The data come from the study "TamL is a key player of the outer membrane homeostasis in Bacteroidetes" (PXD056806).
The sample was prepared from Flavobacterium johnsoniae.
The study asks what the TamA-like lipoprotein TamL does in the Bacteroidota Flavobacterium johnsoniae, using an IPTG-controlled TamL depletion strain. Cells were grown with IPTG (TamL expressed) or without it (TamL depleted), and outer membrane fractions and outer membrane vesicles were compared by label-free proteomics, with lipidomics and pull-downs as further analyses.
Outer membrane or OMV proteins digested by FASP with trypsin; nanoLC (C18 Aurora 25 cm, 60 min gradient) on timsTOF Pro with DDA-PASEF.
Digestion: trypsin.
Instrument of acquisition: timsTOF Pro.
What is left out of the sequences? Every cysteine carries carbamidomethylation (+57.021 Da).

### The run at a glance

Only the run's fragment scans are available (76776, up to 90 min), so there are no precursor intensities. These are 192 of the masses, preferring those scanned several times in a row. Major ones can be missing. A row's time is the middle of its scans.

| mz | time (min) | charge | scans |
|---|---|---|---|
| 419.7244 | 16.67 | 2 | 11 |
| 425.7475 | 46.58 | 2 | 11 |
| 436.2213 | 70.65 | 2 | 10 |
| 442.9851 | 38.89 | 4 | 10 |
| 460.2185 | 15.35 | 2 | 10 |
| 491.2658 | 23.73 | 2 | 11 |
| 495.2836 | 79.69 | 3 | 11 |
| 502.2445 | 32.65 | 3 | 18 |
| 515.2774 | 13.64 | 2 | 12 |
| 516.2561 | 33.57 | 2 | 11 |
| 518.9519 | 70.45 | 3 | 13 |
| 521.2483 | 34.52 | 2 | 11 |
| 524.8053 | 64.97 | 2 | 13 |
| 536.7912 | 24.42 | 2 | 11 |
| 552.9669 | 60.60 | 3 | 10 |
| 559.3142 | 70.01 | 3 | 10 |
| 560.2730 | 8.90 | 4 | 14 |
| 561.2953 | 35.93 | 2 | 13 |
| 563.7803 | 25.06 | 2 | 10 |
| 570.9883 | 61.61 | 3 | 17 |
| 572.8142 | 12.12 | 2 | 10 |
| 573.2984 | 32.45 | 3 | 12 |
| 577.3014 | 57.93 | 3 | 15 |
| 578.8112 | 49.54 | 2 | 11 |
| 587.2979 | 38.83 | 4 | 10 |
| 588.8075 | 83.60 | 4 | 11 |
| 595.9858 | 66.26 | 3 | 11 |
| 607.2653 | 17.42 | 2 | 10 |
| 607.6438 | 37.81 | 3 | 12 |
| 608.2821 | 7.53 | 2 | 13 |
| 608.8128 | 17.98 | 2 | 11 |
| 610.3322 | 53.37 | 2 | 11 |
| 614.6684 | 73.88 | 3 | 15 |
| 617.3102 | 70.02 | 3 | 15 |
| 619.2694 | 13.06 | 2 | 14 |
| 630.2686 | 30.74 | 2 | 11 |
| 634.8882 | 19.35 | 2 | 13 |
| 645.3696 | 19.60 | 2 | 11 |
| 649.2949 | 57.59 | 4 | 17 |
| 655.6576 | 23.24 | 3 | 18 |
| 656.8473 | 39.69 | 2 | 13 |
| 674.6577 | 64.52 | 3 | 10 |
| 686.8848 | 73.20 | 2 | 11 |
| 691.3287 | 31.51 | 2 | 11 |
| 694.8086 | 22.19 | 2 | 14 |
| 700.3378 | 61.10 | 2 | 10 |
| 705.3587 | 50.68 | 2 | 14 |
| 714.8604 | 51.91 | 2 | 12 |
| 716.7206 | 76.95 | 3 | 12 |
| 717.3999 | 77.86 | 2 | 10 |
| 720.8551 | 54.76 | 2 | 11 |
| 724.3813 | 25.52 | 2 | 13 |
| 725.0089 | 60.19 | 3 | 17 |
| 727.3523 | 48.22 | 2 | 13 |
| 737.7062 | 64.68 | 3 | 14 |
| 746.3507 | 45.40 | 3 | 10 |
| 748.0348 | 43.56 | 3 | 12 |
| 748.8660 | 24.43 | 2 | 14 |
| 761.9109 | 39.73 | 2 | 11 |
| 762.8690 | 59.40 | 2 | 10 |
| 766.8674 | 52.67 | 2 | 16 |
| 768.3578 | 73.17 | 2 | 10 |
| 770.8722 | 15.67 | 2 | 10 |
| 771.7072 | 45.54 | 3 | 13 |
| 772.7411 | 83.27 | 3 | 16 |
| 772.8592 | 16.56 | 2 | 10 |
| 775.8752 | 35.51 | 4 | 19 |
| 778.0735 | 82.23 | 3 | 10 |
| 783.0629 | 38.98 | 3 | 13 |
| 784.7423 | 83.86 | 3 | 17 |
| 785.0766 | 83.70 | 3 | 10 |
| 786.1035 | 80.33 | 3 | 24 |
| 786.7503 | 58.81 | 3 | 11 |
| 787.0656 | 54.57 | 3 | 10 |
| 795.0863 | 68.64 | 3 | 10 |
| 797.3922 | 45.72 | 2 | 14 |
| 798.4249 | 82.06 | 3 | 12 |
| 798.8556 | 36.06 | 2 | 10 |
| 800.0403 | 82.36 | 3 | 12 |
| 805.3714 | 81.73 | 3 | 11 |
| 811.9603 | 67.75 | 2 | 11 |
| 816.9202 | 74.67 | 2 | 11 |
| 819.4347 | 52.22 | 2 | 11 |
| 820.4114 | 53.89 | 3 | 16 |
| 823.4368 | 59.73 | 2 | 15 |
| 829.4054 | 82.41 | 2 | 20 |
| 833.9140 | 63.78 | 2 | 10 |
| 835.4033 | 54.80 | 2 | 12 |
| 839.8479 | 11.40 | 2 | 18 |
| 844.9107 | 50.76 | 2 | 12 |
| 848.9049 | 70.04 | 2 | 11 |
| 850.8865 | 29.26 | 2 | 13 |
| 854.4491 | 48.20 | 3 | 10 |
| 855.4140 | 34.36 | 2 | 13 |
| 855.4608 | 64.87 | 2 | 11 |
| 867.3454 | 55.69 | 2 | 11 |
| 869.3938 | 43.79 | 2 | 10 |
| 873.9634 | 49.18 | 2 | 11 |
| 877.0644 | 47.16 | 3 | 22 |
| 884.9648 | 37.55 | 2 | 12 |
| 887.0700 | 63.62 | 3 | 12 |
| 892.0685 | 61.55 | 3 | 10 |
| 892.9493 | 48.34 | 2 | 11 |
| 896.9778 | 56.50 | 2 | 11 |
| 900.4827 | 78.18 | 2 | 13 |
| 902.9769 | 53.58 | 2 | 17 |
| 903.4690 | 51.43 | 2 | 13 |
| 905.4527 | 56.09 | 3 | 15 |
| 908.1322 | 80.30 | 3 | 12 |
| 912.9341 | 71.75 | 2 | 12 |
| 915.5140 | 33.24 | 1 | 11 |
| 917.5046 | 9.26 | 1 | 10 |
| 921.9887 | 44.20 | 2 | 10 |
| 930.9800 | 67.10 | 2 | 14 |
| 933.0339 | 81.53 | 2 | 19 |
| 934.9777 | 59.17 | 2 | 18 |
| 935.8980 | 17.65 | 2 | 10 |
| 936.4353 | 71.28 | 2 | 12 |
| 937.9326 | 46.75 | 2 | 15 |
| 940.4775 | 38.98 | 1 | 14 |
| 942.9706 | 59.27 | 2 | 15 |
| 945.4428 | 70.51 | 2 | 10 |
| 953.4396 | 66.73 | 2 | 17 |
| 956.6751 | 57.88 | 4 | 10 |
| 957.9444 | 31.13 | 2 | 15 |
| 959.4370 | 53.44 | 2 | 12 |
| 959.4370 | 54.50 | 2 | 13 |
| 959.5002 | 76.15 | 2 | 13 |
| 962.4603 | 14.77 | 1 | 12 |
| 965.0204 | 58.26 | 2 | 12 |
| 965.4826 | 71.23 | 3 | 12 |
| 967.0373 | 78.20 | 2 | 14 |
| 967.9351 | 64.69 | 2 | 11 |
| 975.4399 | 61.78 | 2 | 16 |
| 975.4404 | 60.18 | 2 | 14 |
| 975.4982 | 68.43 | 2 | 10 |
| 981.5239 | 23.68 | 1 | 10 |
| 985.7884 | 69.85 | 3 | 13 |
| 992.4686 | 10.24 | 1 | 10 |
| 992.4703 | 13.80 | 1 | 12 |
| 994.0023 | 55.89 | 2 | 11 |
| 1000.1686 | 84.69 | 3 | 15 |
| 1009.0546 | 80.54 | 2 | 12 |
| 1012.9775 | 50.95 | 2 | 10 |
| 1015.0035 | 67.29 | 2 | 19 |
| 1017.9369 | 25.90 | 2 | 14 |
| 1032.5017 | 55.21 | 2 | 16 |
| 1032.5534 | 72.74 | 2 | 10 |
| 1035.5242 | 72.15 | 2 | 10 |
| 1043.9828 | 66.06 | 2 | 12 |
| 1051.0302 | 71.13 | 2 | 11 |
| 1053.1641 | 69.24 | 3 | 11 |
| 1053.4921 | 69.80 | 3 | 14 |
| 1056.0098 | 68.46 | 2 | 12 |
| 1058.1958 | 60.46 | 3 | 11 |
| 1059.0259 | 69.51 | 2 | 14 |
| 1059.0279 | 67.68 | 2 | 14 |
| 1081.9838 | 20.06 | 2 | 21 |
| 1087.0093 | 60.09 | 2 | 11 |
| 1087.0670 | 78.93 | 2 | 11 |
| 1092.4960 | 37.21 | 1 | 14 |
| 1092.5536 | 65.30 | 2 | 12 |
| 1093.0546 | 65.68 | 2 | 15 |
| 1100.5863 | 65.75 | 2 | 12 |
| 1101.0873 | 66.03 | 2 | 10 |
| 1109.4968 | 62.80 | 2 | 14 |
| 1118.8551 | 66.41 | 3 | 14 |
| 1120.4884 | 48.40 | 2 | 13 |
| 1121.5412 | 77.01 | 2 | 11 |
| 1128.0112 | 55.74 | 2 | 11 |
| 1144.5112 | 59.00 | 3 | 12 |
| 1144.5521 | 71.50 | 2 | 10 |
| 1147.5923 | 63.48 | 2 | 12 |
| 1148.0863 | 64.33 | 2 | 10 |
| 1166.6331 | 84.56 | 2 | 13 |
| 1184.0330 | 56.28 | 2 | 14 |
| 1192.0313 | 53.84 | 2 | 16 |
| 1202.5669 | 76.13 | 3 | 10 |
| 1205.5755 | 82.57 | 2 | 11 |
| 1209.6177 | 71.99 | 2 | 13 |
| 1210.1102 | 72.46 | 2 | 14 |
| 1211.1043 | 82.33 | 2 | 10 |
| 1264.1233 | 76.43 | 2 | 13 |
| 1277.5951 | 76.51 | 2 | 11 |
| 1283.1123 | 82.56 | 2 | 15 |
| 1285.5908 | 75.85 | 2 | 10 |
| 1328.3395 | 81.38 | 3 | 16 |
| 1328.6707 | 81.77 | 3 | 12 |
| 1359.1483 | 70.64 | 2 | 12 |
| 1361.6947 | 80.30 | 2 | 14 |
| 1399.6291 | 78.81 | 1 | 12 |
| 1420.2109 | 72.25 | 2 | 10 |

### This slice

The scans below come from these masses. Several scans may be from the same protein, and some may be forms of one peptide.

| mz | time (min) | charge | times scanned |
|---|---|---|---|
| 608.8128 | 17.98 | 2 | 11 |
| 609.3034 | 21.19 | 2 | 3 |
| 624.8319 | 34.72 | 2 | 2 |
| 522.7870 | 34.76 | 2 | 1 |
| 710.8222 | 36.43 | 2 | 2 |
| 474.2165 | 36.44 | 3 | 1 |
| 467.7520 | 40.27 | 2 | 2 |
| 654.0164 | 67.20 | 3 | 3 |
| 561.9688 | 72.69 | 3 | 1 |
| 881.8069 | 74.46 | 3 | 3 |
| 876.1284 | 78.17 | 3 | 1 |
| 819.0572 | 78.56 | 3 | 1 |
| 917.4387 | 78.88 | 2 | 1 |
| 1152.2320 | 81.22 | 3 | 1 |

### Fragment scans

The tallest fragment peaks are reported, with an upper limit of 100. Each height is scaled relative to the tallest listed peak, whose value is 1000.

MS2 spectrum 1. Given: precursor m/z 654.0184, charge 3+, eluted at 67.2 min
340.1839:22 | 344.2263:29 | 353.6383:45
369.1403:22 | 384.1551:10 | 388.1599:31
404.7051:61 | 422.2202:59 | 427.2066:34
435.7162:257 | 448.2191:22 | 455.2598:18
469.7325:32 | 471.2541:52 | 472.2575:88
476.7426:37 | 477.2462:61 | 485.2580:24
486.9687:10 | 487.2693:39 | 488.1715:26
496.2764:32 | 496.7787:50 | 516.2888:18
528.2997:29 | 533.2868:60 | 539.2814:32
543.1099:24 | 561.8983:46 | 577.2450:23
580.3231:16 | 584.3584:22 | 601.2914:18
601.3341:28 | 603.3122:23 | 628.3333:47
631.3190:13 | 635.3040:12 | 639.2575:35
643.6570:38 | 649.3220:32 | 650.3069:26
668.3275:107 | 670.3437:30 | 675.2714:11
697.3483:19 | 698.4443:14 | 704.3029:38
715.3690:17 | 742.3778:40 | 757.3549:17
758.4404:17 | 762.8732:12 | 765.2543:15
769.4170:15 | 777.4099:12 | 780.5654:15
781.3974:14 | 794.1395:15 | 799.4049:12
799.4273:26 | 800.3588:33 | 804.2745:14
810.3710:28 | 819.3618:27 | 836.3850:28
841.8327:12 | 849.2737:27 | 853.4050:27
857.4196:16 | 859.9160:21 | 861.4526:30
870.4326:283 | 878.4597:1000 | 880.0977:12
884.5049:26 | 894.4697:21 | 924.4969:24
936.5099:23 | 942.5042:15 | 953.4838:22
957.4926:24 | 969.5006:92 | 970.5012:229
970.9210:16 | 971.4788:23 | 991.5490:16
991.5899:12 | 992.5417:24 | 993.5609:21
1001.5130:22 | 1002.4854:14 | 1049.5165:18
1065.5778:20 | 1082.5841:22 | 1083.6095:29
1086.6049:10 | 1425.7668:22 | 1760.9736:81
Ranking:
* AEGEKINQVLPLEGFSTK	90%
Protein: Aminopeptidase N-like protein (Fjoh_1773, A5FJ10)
Identified fragments: 878.4597 = y8, 870.4326 = b8, 435.7162 = b8(2+), 668.3275 = y6, 969.5006 = b9, 533.2868 = b10-NH3(2+), 628.3333 = b6, 742.3778 = b7, 487.2693 = y9-H2O(2+), 476.7426 = b9-NH3(2+), 427.2066 = b8-NH3(2+), 496.2764 = y9(2+), 539.2814 = y5, 601.3341 = y11-NH3(2+), 853.4050 = b8-NH3, 650.3069 = y6-H2O, 485.2580 = b9(2+), 340.1839 = int(PLE), 369.1403 = b4-H2O, 1082.5841 = b10, 1065.5778 = b10-NH3, 455.2598 = int(INQV), 991.5490 = y9, 781.3974 = y7

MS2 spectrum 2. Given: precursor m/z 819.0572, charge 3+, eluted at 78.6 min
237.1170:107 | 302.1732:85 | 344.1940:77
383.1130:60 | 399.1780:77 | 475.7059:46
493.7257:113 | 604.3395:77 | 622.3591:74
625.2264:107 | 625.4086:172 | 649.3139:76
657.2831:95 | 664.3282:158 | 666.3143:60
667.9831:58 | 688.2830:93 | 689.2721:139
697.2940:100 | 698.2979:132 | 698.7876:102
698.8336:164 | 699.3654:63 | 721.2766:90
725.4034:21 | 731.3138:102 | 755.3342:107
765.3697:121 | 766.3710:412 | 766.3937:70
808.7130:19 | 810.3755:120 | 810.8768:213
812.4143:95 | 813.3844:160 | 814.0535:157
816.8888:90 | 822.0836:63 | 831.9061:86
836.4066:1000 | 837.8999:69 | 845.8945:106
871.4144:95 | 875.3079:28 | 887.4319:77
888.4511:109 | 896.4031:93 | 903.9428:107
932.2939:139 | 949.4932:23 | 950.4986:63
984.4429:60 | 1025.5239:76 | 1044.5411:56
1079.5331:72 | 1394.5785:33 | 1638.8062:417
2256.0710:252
Ranking:
* YDTNKFSQMYDLLATPNMFR	90%
Protein: Aminopeptidase N-like protein (Fjoh_1773, A5FJ10)
Identified fragments: 836.4066 = y7, 810.8768 = b13(2+) 13C, 813.3844 = prec-NH3(3+), 664.3282 = y5, 765.3697 = y6, 810.3755 = b13(2+), 845.8945 = b14(2+), 697.2940 = b11(2+), 688.2830 = b11-H2O(2+), 896.4031 = b15(2+), 344.1940 = int(TNK), 984.4429 = b8, 949.4932 = y8

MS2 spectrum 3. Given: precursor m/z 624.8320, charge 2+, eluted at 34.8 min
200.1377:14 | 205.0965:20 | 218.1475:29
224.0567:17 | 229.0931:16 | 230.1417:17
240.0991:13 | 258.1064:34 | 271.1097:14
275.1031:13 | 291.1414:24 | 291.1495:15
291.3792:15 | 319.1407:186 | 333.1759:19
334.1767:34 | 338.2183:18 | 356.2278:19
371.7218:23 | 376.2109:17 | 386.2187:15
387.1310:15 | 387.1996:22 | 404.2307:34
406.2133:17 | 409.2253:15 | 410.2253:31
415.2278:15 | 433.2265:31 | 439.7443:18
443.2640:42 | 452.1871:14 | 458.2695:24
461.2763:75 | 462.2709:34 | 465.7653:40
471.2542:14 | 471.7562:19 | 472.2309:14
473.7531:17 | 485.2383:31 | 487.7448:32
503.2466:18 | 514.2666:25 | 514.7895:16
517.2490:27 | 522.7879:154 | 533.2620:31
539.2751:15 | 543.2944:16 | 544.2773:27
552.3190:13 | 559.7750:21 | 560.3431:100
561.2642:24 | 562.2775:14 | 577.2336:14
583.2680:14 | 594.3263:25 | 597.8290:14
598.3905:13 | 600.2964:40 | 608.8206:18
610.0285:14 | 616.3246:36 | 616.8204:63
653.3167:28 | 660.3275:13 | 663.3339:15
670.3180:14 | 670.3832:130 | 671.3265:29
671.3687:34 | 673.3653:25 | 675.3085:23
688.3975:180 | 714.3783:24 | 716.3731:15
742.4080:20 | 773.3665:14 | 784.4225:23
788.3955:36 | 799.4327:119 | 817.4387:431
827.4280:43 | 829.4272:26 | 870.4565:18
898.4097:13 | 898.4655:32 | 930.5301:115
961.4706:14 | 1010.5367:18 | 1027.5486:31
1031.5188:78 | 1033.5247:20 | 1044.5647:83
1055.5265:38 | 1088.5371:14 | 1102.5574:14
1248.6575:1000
Ranking:
* GFNIEQVKDAK	99%
Protein: Aminopeptidase N-like protein (Fjoh_1773, A5FJ10)
Identified fragments: 1248.6575 = prec, 817.4387 = y7, 319.1407 = b3, 688.3975 = y6, 522.7879 = y9(2+), 670.3832 = y6-H2O, 799.4327 = y7-H2O, 930.5301 = y8, 560.3431 = y5, 1044.5647 = y9, 1031.5188 = b9, 461.2763 = y4, 443.2640 = y4-H2O, 465.7653 = y8(2+), 616.3246 = prec-NH3(2+), 788.3955 = b7, 258.1064 = int(EQ), 671.3687 = y6-NH3, 898.4655 = b8-H2O, 1027.5486 = y9-NH3, 485.2383 = int(NIEQ), 218.1475 = y2, 671.3265 = b6-H2O, 514.2666 = y9-NH3(2+), 291.1414 = a3, 561.2642 = b5, 205.0965 = b2, 356.2278 = int(QVK), 333.1759 = y3, 409.2253 = y7(2+), 471.2542 = int(QVKD), 200.1377 = y2-H2O, 1102.5574 = b10, 240.0991 = int(EQ-H2O)

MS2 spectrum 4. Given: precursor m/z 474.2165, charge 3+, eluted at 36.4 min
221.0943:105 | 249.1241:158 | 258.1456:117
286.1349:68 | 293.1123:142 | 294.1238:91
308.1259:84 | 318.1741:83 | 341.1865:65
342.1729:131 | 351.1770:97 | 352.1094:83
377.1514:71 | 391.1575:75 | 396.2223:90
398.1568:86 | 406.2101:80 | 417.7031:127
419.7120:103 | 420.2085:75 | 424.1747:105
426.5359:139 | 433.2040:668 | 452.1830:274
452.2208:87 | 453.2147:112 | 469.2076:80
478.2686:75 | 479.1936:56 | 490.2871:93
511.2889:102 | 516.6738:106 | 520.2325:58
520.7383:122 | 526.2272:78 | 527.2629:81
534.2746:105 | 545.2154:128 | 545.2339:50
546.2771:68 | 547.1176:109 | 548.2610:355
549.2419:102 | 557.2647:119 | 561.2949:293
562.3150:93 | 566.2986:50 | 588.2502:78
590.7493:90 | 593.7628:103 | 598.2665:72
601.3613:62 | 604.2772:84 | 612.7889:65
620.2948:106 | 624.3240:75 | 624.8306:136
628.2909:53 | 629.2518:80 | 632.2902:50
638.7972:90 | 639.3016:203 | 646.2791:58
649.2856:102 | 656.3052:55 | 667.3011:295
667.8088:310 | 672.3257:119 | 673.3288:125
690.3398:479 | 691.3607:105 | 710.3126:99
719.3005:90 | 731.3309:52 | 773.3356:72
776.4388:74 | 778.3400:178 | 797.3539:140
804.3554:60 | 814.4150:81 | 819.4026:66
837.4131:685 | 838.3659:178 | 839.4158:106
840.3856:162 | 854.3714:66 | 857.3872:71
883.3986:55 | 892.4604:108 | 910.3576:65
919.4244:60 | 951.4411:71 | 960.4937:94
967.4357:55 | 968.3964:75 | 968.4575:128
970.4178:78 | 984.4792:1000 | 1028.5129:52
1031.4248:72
Ranking:
* SGYEFFEKDGNK	99%
Protein: Aminopeptidase N-like protein (Fjoh_1773, A5FJ10)
Identified fragments: 984.4792 = y8, 837.4131 = y7, 433.2040 = y4, 690.3398 = y6, 548.2610 = y9-H2O(2+), 667.8088 = y11(2+) 13C, 667.3011 = y11(2+), 561.2949 = y5, 557.2647 = y9(2+), 672.3257 = y6-H2O, 638.7972 = y10(2+), 308.1259 = b3, 318.1741 = y3, 629.2518 = b11-NH3(2+), 970.4178 = b8-H2O, 819.4026 = y7-H2O, 967.4357 = y8-NH3

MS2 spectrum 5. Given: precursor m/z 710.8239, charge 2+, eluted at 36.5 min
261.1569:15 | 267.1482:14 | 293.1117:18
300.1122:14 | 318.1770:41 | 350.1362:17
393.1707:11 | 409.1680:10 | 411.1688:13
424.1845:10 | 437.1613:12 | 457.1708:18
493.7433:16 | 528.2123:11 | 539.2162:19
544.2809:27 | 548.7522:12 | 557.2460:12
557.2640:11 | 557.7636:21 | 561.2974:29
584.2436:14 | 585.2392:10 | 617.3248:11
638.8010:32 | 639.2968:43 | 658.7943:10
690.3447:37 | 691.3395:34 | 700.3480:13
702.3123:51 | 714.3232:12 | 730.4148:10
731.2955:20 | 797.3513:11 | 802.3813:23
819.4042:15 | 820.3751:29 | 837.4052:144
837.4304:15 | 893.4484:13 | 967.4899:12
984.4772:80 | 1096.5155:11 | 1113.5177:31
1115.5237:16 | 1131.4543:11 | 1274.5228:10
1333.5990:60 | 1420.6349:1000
The same neutral mass as scan 4, at another charge and at about the same time. Recurring here: that scan's y3, y5, y6, y7, y8, y9(2+) and y10(2+).
Ranking:
* SGYEFFEKDGNK	99%
Protein: Aminopeptidase N-like protein (Fjoh_1773, A5FJ10)
Identified fragments: 1420.6349 = prec, 837.4052 = y7, 984.4772 = y8, 1333.5990 = y11, 702.3123 = prec-NH3(2+), 639.2968 = y10(2+) 13C, 318.1770 = y3, 690.3447 = y6, 638.8010 = y10(2+), 1113.5177 = y9, 561.2974 = y5, 820.3751 = y7-NH3, 544.2809 = y5-NH3, 731.2955 = b6, 350.1362 = int(GYE), 819.4042 = y7-H2O, 261.1569 = y2, 584.2436 = b5, 548.7522 = y9-NH3(2+), 437.1613 = b4, 557.2640 = y9(2+), 1096.5155 = y9-NH3, 409.1680 = a4, 424.1845 = int(EFF), 658.7943 = y11-NH3(2+), 1274.5228 = b11

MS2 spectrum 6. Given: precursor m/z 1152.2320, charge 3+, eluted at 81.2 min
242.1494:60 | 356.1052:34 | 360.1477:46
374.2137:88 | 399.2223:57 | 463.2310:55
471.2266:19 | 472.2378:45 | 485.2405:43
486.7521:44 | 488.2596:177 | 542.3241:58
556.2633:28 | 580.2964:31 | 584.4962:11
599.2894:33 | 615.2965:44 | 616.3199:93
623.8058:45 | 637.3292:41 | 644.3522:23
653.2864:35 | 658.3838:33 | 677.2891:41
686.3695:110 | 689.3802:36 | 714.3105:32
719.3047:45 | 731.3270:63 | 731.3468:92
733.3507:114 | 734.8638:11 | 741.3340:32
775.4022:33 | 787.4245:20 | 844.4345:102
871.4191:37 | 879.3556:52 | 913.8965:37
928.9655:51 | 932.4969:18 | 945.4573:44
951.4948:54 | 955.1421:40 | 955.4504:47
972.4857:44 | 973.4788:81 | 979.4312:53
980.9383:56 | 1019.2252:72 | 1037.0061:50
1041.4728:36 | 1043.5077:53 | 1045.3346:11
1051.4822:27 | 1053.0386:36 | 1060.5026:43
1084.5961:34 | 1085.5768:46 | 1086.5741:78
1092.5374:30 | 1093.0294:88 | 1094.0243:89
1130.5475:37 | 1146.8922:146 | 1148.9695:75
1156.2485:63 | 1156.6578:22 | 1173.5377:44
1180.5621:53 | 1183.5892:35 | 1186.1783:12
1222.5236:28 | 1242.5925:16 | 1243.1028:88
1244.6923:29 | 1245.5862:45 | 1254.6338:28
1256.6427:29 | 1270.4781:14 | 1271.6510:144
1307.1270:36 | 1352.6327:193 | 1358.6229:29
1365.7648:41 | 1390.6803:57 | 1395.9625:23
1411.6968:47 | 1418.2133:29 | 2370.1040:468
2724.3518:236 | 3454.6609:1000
Ranking:
* LTGAETITYSNNSPDTLEYLWIQLDQNQAR	90%
Protein: Aminopeptidase N-like protein (Fjoh_1773, A5FJ10)
Identified fragments: 2370.1040 = b21, 2724.3518 = b24, 1352.6327 = b13, 488.2596 = y4, 1271.6510 = y10, 686.3695 = b7, 844.4345 = y7, 616.3199 = y5, 731.3468 = y6, 374.2137 = y3, 1043.5077 = y17-NH3(2+), 955.4504 = y8-NH3, 1085.5768 = y9, 472.2378 = b5, 486.7521 = y8(2+), 972.4857 = y8, 485.2405 = int(QLDQ), 599.2894 = y5-NH3, 658.3838 = a7, 714.3105 = y6-NH3, 556.2633 = int(PDTLE), 1254.6338 = y10-NH3, 787.4245 = b8, 471.2266 = y4-NH3

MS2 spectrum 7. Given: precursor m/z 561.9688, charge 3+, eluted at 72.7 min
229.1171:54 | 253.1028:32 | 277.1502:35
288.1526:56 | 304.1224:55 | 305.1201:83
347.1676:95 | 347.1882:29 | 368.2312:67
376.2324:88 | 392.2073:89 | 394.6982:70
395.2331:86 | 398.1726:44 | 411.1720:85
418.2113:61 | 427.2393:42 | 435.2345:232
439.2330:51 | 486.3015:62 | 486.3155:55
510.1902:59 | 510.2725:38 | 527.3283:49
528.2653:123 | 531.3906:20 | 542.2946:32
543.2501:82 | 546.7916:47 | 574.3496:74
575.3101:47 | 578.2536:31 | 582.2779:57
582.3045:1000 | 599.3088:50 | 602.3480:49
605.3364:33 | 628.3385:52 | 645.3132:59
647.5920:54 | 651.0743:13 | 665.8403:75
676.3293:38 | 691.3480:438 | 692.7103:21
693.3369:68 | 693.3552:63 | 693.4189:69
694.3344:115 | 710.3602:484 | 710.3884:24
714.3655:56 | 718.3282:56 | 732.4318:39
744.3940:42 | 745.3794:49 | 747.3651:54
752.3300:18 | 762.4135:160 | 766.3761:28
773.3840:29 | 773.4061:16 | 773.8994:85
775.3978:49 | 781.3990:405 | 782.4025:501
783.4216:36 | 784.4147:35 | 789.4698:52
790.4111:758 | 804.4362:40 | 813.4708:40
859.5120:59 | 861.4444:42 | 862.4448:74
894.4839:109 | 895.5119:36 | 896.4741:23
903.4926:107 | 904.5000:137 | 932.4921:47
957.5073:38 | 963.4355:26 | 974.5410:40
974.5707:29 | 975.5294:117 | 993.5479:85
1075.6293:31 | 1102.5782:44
Ranking:
* DGNKLYVIAQFYPR	90%
Protein: Aminopeptidase N-like protein (Fjoh_1773, A5FJ10)
Identified fragments: 582.3045 = y4, 790.4111 = b7, 710.3602 = y5, 691.3480 = b6, 781.3990 = y6, 435.2345 = y3, 762.4135 = a7, 894.4839 = y7, 903.4926 = b8, 347.1676 = y5-NH3(2+), 993.5479 = y8, 693.3369 = y5-NH3, 418.2113 = y3-NH3, 439.2330 = y7-NH3(2+), 398.1726 = b4-NH3, 1102.5782 = b10, 974.5410 = b9, 510.2725 = b5-H2O, 957.5073 = b9-NH3, 773.3840 = b7-NH3

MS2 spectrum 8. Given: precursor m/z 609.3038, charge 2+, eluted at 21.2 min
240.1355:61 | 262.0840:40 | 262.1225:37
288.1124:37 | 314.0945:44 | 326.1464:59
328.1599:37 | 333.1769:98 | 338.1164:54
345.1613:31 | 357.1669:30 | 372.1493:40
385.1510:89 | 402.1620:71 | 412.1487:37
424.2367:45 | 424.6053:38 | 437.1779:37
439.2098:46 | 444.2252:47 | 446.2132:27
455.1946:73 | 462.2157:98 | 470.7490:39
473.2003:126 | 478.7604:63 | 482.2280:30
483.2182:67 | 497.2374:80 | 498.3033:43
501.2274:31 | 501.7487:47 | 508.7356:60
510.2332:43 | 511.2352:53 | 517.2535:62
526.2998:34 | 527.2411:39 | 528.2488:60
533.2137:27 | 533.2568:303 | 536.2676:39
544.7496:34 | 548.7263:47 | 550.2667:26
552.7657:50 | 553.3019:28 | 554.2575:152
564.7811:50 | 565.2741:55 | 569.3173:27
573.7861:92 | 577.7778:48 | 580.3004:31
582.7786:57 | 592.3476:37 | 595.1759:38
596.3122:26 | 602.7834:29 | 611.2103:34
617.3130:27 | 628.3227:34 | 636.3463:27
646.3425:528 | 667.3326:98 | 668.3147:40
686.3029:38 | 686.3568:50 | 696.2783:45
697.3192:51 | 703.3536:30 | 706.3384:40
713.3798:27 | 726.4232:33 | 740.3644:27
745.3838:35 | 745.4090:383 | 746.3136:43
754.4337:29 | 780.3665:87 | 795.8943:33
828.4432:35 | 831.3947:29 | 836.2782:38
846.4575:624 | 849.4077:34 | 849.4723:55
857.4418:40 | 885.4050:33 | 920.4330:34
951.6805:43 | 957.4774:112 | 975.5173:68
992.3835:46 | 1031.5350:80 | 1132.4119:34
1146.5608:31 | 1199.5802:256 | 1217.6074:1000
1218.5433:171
Ranking:
* AN(deam)GQTVLAEGEK	99%
Protein: Aminopeptidase N-like protein (Fjoh_1773, A5FJ10)
Identified fragments: 1217.6074 = prec, 846.4575 = y8, 646.3425 = y6, 745.4090 = y7, 533.2568 = y5, 554.2575 = b6-H2O, 473.2003 = b5, 957.4774 = y9-NH3, 333.1769 = y3, 462.2157 = y4, 667.3326 = b7-H2O, 573.7861 = y11(2+), 1031.5350 = y10, 455.1946 = b5-H2O, 402.1620 = int(N(deam)GQT), 478.7604 = y9-H2O(2+), 565.2741 = y11-NH3(2+), 564.7811 = y11-H2O(2+), 372.1493 = b4, 828.4432 = y8-H2O, 628.3227 = y6-H2O, 1146.5608 = y11

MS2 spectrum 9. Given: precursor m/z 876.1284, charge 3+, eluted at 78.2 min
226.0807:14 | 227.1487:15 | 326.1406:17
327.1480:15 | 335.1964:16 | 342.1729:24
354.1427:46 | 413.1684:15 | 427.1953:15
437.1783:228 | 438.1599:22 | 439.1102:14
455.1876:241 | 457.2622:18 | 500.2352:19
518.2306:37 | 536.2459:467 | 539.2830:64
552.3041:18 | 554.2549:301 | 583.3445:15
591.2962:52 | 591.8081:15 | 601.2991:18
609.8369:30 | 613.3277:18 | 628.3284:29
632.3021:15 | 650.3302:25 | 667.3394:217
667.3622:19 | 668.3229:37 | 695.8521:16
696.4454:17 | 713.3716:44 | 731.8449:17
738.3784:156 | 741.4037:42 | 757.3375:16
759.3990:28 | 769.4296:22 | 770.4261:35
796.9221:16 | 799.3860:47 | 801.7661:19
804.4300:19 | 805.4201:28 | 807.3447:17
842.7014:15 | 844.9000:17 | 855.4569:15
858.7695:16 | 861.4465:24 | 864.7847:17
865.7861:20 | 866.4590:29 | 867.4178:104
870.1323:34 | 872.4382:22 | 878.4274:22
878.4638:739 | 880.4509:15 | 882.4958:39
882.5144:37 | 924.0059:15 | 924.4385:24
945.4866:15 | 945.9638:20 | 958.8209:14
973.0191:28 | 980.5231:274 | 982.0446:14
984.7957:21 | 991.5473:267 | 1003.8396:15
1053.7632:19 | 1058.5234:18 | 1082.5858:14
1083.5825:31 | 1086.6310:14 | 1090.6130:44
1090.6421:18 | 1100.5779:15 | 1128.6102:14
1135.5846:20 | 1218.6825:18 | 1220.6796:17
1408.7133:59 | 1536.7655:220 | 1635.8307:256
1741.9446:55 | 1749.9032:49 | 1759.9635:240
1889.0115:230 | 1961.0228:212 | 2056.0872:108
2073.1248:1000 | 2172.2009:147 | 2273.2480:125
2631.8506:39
Against scan 1, this peptide measures about 666.33 Da heavier. Shared peaks include scan 1's y5, y6, y8 and y9. Shifted by that mass: scan 1's b7 to 1408.7133 (b14 here), b8 to 1536.7655 (b15 here), b9 to 1635.8307 (b16 here).
Ranking:
* AN(-nh3)GQTVLAEGEKINQVLPLEGFSTK	60%
* ANGQ(-nh3)TVLAEGEKINQVLPLEGFSTK	10%
Protein: Aminopeptidase N-like protein (Fjoh_1773, A5FJ10), if the peptide is right
Identified fragments, assuming the first: 2073.1248 = y19, 878.4638 = y8, 536.2459 = b6-H2O, 554.2549 = b6, 980.5231 = y18(2+), 991.5473 = y9, 1635.8307 = b16, 455.1876 = b5, 1759.9635 = y16, 1889.0115 = y17, 437.1783 = b5-H2O, 1536.7655 = b15, 667.3394 = b7, 738.3784 = b8, 2172.2009 = y20, 2273.2480 = y21, 2056.0872 = y19-NH3, 867.4178 = b9, 539.2830 = y5, 1408.7133 = b14, 1741.9446 = y16-H2O, 591.2962 = b12(2+), 354.1427 = b4, 1090.6130 = y10, 668.3229 = y6, 870.1323 = prec-H2O(3+), 609.8369 = y11(2+), 866.4590 = b17-NH3(2+), 861.4465 = y8-NH3, 924.4385 = b10, 438.1599 = b5-NH3, 1218.6825 = y11, 1220.6796 = y23-H2O(2+), 335.1964 = y3, 695.8521 = b14-H2O(2+), 427.1953 = a5, 226.0807 = b3, 1128.6102 = y21-NH3(2+)

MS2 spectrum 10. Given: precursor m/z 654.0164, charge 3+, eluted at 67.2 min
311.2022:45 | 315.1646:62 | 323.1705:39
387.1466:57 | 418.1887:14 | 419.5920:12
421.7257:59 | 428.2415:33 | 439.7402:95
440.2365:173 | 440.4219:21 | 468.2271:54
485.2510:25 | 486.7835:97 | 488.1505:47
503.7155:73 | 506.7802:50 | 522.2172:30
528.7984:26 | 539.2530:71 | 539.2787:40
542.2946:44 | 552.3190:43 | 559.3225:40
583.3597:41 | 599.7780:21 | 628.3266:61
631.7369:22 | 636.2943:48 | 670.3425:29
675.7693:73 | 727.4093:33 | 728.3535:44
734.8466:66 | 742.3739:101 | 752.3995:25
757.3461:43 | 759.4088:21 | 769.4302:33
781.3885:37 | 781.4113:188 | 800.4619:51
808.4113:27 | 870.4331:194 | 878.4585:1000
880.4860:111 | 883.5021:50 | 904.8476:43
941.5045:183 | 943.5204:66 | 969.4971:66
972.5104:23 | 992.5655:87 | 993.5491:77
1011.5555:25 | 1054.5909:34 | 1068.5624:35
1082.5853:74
Same precursor as scan 1 and at about the same time. The peaks in common include scan 1's b7, b8, b9, b9(2+), b10, y5, y7 and y8.
Ranking:
* AEGEKINQVLPLEGFSTK	99%
Protein: Aminopeptidase N-like protein (Fjoh_1773, A5FJ10)
Identified fragments: 878.4585 = y8, 870.4331 = b8, 781.4113 = y7, 941.5045 = a9, 880.4860 = y16(2+), 742.3739 = b7, 439.7402 = y8(2+), 1082.5853 = b10, 969.4971 = b9, 315.1646 = int(GEK), 628.3266 = b6, 387.1466 = b4, 539.2787 = y5, 1054.5909 = a10, 485.2510 = b9(2+)

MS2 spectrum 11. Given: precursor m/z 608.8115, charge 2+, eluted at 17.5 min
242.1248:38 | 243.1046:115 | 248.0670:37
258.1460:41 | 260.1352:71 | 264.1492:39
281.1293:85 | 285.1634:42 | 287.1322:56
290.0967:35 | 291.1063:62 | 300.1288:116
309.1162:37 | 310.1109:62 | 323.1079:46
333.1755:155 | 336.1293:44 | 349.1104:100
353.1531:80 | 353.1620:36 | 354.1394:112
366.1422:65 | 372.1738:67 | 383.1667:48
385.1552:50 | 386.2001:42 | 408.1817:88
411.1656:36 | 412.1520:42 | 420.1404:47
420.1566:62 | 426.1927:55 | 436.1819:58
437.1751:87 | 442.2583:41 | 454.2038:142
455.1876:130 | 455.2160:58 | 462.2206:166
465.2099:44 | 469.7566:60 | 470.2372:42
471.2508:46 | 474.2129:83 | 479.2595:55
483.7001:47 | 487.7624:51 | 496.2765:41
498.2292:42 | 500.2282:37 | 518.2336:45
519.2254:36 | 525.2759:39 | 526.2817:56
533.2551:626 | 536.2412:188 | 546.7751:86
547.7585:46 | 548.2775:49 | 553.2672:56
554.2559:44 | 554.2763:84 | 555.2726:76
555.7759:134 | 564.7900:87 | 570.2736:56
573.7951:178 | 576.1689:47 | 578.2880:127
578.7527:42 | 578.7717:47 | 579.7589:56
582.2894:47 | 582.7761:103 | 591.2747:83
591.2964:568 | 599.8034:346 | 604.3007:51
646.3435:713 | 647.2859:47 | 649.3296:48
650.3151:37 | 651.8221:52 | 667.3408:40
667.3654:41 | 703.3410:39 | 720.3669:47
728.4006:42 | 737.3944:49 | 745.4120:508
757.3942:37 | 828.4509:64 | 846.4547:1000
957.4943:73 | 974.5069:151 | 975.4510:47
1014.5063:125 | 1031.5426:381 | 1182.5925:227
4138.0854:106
Compared with scan 8, the neutral mass is about 0.98 Da lighter. The peaks in common include that scan's y3, y4, y5, y6, y7, y8 and y10.
Ranking:
* ANGQTVLAEGEK	99%
Protein: Aminopeptidase N-like protein (Fjoh_1773, A5FJ10)
Identified fragments: 846.4547 = y8, 646.3435 = y6, 533.2551 = y5, 745.4120 = y7, 1031.5426 = y10, 599.8034 = prec-H2O(2+), 462.2206 = y4, 333.1755 = y3, 974.5069 = y9, 454.2038 = b5-H2O, 455.1876 = b5-NH3, 1014.5063 = y10-NH3, 300.1288 = int(NGQ), 243.1046 = b3, 354.1394 = b4-NH3, 564.7900 = y11-NH3(2+), 353.1531 = b4-H2O, 957.4943 = y9-NH3, 828.4509 = y8-H2O, 553.2672 = b6-H2O, 487.7624 = y9(2+), 737.3944 = b8-H2O, 554.2559 = b6-NH3, 386.2001 = int(GQTV), 258.1460 = y2-H2O, 667.3408 = b7-NH3

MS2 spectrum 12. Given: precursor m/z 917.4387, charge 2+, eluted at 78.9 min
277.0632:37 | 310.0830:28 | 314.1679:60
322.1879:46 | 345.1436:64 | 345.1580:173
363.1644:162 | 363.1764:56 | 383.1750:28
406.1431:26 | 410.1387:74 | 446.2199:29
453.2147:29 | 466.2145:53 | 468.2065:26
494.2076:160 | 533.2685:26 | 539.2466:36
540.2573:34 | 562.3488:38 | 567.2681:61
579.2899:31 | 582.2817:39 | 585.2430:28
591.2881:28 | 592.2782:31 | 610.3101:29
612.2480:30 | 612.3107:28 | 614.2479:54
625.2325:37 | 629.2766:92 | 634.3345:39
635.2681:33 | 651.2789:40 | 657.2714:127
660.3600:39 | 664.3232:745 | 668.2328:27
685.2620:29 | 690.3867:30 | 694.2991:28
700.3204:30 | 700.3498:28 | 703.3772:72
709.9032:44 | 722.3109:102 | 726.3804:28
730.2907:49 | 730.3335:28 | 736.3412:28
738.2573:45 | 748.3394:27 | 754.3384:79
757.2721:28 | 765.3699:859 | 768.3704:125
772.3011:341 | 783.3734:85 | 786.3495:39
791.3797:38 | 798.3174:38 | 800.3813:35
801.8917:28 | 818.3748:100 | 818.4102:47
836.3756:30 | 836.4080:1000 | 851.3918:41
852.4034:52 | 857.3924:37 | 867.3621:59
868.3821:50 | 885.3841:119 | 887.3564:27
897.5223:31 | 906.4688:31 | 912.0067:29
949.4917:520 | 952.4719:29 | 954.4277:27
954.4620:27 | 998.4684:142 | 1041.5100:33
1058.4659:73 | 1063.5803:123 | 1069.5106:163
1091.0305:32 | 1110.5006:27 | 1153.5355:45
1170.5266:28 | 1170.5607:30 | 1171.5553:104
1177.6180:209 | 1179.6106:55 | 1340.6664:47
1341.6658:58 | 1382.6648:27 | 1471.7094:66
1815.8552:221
Relative to scan 2, the neutral mass is about 621.29 Da lighter. The peaks in common include that scan's y5, y6, y7 and y8. Shifted by that mass: scan 2's b8 to 363.1644 (b3 here).
Ranking:
* FSQMYDLLATPNMFR	99%
Protein: Aminopeptidase N-like protein (Fjoh_1773, A5FJ10)
Identified fragments: 836.4080 = y7, 765.3699 = y6, 664.3232 = y5, 949.4917 = y8, 772.3011 = b6, 1177.6180 = y10, 345.1580 = b3-H2O, 1069.5106 = b9, 363.1644 = b3, 494.2076 = b4, 998.4684 = b8, 657.2714 = b5, 885.3841 = b7, 629.2766 = a5, 410.1387 = int(MYD), 1471.7094 = y12, 567.2681 = y4, 867.3621 = b7-H2O, 1341.6658 = y11 13C, 466.2145 = a4, 1340.6664 = y11, 818.4102 = y7-H2O, 322.1879 = y2, 1153.5355 = b10-NH3, 791.3797 = y13-H2O(2+), 857.3924 = a7, 800.3813 = y13(2+), 1041.5100 = a9, 1170.5607 = b10, 748.3394 = y6-NH3

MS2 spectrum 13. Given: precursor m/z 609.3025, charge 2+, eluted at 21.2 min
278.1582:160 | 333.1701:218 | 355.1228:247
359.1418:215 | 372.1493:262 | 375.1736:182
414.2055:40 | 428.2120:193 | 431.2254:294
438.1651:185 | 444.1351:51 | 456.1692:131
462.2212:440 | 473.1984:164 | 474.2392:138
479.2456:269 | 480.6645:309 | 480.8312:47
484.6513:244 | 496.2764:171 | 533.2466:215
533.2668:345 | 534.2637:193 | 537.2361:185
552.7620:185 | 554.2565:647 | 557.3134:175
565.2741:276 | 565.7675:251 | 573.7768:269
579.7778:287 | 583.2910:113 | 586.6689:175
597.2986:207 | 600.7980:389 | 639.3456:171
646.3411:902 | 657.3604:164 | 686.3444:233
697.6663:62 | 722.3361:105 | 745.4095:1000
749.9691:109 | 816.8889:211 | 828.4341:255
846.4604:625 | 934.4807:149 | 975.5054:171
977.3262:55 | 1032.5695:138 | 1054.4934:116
The same precursor as scan 8 and at about the same time. The peaks in common include scan 8's b4, b5, y4, y5, y6, y7, y8 and y11(2+).
Ranking:
* AN(deam)GQTVLAEGEK	95%
Protein: Aminopeptidase N-like protein (Fjoh_1773, A5FJ10)
Identified fragments: 745.4095 = y7, 646.3411 = y6, 554.2565 = b6-H2O, 846.4604 = y8, 462.2212 = y4, 600.7980 = prec-NH3(2+), 565.2741 = y11-NH3(2+), 479.2456 = y9-NH3(2+), 573.7768 = y11(2+), 372.1493 = b4, 828.4341 = y8-H2O, 355.1228 = b4-NH3, 533.2466 = y5, 473.1984 = b5, 456.1692 = b5-NH3

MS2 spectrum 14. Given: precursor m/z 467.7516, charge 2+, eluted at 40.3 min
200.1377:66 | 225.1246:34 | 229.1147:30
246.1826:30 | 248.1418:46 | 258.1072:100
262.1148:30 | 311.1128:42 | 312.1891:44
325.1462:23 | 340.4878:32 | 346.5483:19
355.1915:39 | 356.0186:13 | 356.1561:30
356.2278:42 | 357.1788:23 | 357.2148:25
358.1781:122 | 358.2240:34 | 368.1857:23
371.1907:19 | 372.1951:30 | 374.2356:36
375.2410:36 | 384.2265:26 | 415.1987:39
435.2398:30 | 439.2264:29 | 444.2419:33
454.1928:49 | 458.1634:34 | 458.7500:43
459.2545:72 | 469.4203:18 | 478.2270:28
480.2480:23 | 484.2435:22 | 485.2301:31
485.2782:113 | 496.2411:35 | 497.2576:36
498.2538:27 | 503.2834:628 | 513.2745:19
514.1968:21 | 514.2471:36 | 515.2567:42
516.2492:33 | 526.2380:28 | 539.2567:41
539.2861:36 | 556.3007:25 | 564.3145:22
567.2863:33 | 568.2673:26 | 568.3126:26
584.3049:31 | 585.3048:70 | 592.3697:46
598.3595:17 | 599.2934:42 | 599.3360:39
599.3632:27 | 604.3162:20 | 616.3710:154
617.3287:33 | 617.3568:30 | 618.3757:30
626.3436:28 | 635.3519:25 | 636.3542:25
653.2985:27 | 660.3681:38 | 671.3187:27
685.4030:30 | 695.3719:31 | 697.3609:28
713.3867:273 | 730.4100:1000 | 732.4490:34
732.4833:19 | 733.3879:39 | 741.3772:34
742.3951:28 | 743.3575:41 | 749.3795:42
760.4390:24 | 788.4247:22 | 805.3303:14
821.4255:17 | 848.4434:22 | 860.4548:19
Compared with scan 3, this peptide measures about 314.16 Da lighter. Shifted by that mass: that scan's y5 to 246.1826 (y2 here), y6 to 374.2356 (y3 here), y7 to 503.2834 (y4 here), y8 to 616.3710 (y5 here), y9 to 730.4100 (y6 here).
Ranking:
* GFNIEQVK	99%
Protein: Aminopeptidase N-like protein (Fjoh_1773, A5FJ10)
Identified fragments: 730.4100 = y6, 503.2834 = y4, 713.3867 = y6-NH3, 616.3710 = y5, 485.2782 = y4-H2O, 258.1072 = int(EQ), 458.7500 = prec-H2O(2+), 356.2278 = y3-H2O, 415.1987 = b4-NH3, 599.3360 = y5-NH3, 374.2356 = y3, 246.1826 = y2, 671.3187 = b6-H2O, 357.2148 = y3-NH3, 357.1788 = int(NIE), 371.1907 = int(IEQ), 860.4548 = y7-NH3, 598.3595 = y5-H2O

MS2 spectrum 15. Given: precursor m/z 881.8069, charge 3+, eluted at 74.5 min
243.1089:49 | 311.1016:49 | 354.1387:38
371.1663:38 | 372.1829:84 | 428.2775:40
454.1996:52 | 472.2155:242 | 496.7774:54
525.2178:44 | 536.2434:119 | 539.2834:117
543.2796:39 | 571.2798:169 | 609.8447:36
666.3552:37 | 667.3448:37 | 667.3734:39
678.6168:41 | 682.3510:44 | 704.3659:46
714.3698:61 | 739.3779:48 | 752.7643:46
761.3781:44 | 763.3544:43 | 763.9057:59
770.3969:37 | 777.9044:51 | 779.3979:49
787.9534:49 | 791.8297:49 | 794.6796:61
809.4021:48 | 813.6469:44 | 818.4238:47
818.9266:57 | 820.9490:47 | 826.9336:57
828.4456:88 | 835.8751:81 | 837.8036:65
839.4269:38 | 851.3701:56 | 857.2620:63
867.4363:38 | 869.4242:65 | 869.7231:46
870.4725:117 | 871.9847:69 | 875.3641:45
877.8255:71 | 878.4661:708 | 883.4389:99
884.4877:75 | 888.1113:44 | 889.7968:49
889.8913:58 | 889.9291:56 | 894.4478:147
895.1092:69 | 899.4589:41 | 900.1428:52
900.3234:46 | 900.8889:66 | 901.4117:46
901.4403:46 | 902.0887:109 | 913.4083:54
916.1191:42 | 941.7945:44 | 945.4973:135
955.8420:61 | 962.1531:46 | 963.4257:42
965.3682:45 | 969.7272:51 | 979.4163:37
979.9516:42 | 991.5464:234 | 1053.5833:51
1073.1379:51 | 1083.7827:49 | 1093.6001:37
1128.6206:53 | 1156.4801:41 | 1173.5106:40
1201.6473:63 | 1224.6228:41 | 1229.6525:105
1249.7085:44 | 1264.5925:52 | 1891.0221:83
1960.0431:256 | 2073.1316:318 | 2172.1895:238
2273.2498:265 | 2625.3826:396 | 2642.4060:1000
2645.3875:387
Compared with scan 1, the neutral mass is about 683.37 Da heavier. Shared peaks include scan 1's y5, y8 and y9. Moved by the same mass, divided by the ion's charge: that scan's b9(2+) to 826.9336 (b16(2+) here).
Ranking:
* ANGQTVLAEGEKINQVLPLEGFSTK	90%
Protein: Aminopeptidase N-like protein (Fjoh_1773, A5FJ10)
Identified fragments: 878.4661 = y8, 2073.1316 = y19, 2273.2498 = y21, 1960.0431 = y18, 472.2155 = b5, 2172.1895 = y20, 991.5464 = y9, 571.2798 = b6, 539.2834 = y5, 1229.6525 = y23(2+), 871.9847 = y16-NH3(2+), 1201.6473 = y11-NH3, 818.9266 = b16-NH3(2+) 13C, 826.9336 = b16(2+), 1128.6206 = y21-NH3(2+), 454.1996 = b5-H2O, 243.1089 = b3, 818.4238 = b16-NH3(2+), 704.3659 = b14-H2O(2+), 354.1387 = b4-NH3, 371.1663 = b4, 666.3552 = b7-H2O, 667.3448 = b7-NH3, 609.8447 = y11(2+)

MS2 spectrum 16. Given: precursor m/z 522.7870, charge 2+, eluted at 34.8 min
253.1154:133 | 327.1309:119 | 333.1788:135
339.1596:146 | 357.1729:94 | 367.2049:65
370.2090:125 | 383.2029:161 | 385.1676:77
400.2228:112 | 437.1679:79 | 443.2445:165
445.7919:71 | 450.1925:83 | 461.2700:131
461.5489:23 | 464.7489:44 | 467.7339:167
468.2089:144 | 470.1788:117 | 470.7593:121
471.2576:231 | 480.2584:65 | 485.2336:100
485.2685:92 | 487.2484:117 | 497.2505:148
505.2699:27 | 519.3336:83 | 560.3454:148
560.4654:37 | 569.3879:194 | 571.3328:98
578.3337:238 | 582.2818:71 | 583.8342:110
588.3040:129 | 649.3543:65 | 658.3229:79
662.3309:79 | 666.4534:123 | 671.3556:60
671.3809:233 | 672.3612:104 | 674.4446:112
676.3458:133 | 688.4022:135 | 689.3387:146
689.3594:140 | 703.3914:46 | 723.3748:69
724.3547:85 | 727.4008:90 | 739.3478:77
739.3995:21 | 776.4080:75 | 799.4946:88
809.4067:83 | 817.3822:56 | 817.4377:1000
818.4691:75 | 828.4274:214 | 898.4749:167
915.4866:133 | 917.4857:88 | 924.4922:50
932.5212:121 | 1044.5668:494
Against scan 3, the neutral mass is about 204.09 Da lighter. Shared peaks include scan 3's y3, y4, y5, y6 and y7. Moved by the same mass: scan 3's b5 to 357.1729 (b3 here), b10 to 898.4749 (b8 here).
Ranking:
* NIEQVKDAK	99%
Protein: Aminopeptidase N-like protein (Fjoh_1773, A5FJ10)
Identified fragments: 817.4377 = y7, 1044.5668 = prec, 671.3809 = y6-NH3, 471.2576 = int(QVKD), 898.4749 = b8, 560.3454 = y5, 339.1596 = b3-H2O, 468.2089 = b4-NH3, 333.1788 = y3, 688.4022 = y6, 461.2700 = y4, 400.2228 = y7-H2O(2+), 485.2336 = b4, 357.1729 = b3, 485.2685 = int(EQVK), 809.4067 = b7-H2O

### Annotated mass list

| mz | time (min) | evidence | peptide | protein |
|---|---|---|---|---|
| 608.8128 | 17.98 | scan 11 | ANGQTVLAEGEK | Aminopeptidase N-like protein (A5FJ10) |
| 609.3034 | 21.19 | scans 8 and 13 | AN(deam)GQTVLAEGEK | Aminopeptidase N-like protein (A5FJ10) |
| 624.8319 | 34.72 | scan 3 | GFNIEQVKDAK | Aminopeptidase N-like protein (A5FJ10) |
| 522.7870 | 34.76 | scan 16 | NIEQVKDAK | Aminopeptidase N-like protein (A5FJ10) |
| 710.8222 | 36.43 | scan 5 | SGYEFFEKDGNK | Aminopeptidase N-like protein (A5FJ10) |
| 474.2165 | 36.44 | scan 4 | SGYEFFEKDGNK | Aminopeptidase N-like protein (A5FJ10) |
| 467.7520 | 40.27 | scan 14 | GFNIEQVK | Aminopeptidase N-like protein (A5FJ10) |
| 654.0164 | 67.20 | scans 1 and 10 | AEGEKINQVLPLEGFSTK | Aminopeptidase N-like protein (A5FJ10) |
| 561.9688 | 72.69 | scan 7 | DGNKLYVIAQFYPR | Aminopeptidase N-like protein (A5FJ10) |
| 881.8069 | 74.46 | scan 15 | ANGQTVLAEGEKINQVLPLEGFSTK | Aminopeptidase N-like protein (A5FJ10) |
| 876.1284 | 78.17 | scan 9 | AN(-nh3)GQTVLAEGEKINQVLPLEGFSTK (uncertain) | Aminopeptidase N-like protein (A5FJ10), if the peptide is right |
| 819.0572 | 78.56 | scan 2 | YDTNKFSQMYDLLATPNMFR | Aminopeptidase N-like protein (A5FJ10) |
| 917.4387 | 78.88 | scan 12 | FSQMYDLLATPNMFR | Aminopeptidase N-like protein (A5FJ10) |
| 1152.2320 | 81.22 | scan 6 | LTGAETITYSNNSPDTLEYLWIQLDQNQAR | Aminopeptidase N-like protein (A5FJ10) |

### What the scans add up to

- Scans 1, 2, 3, 4, 5, 6, 7, 8, 10, 11, 12, 13, 14, 15 and 16: 11 peptides of Aminopeptidase N-like protein (Fjoh_1773, A5FJ10). These scans cover residues 29-48, 78-132, 141-151 and 198-219 of its 745 residues. Scan 9 may belong here too.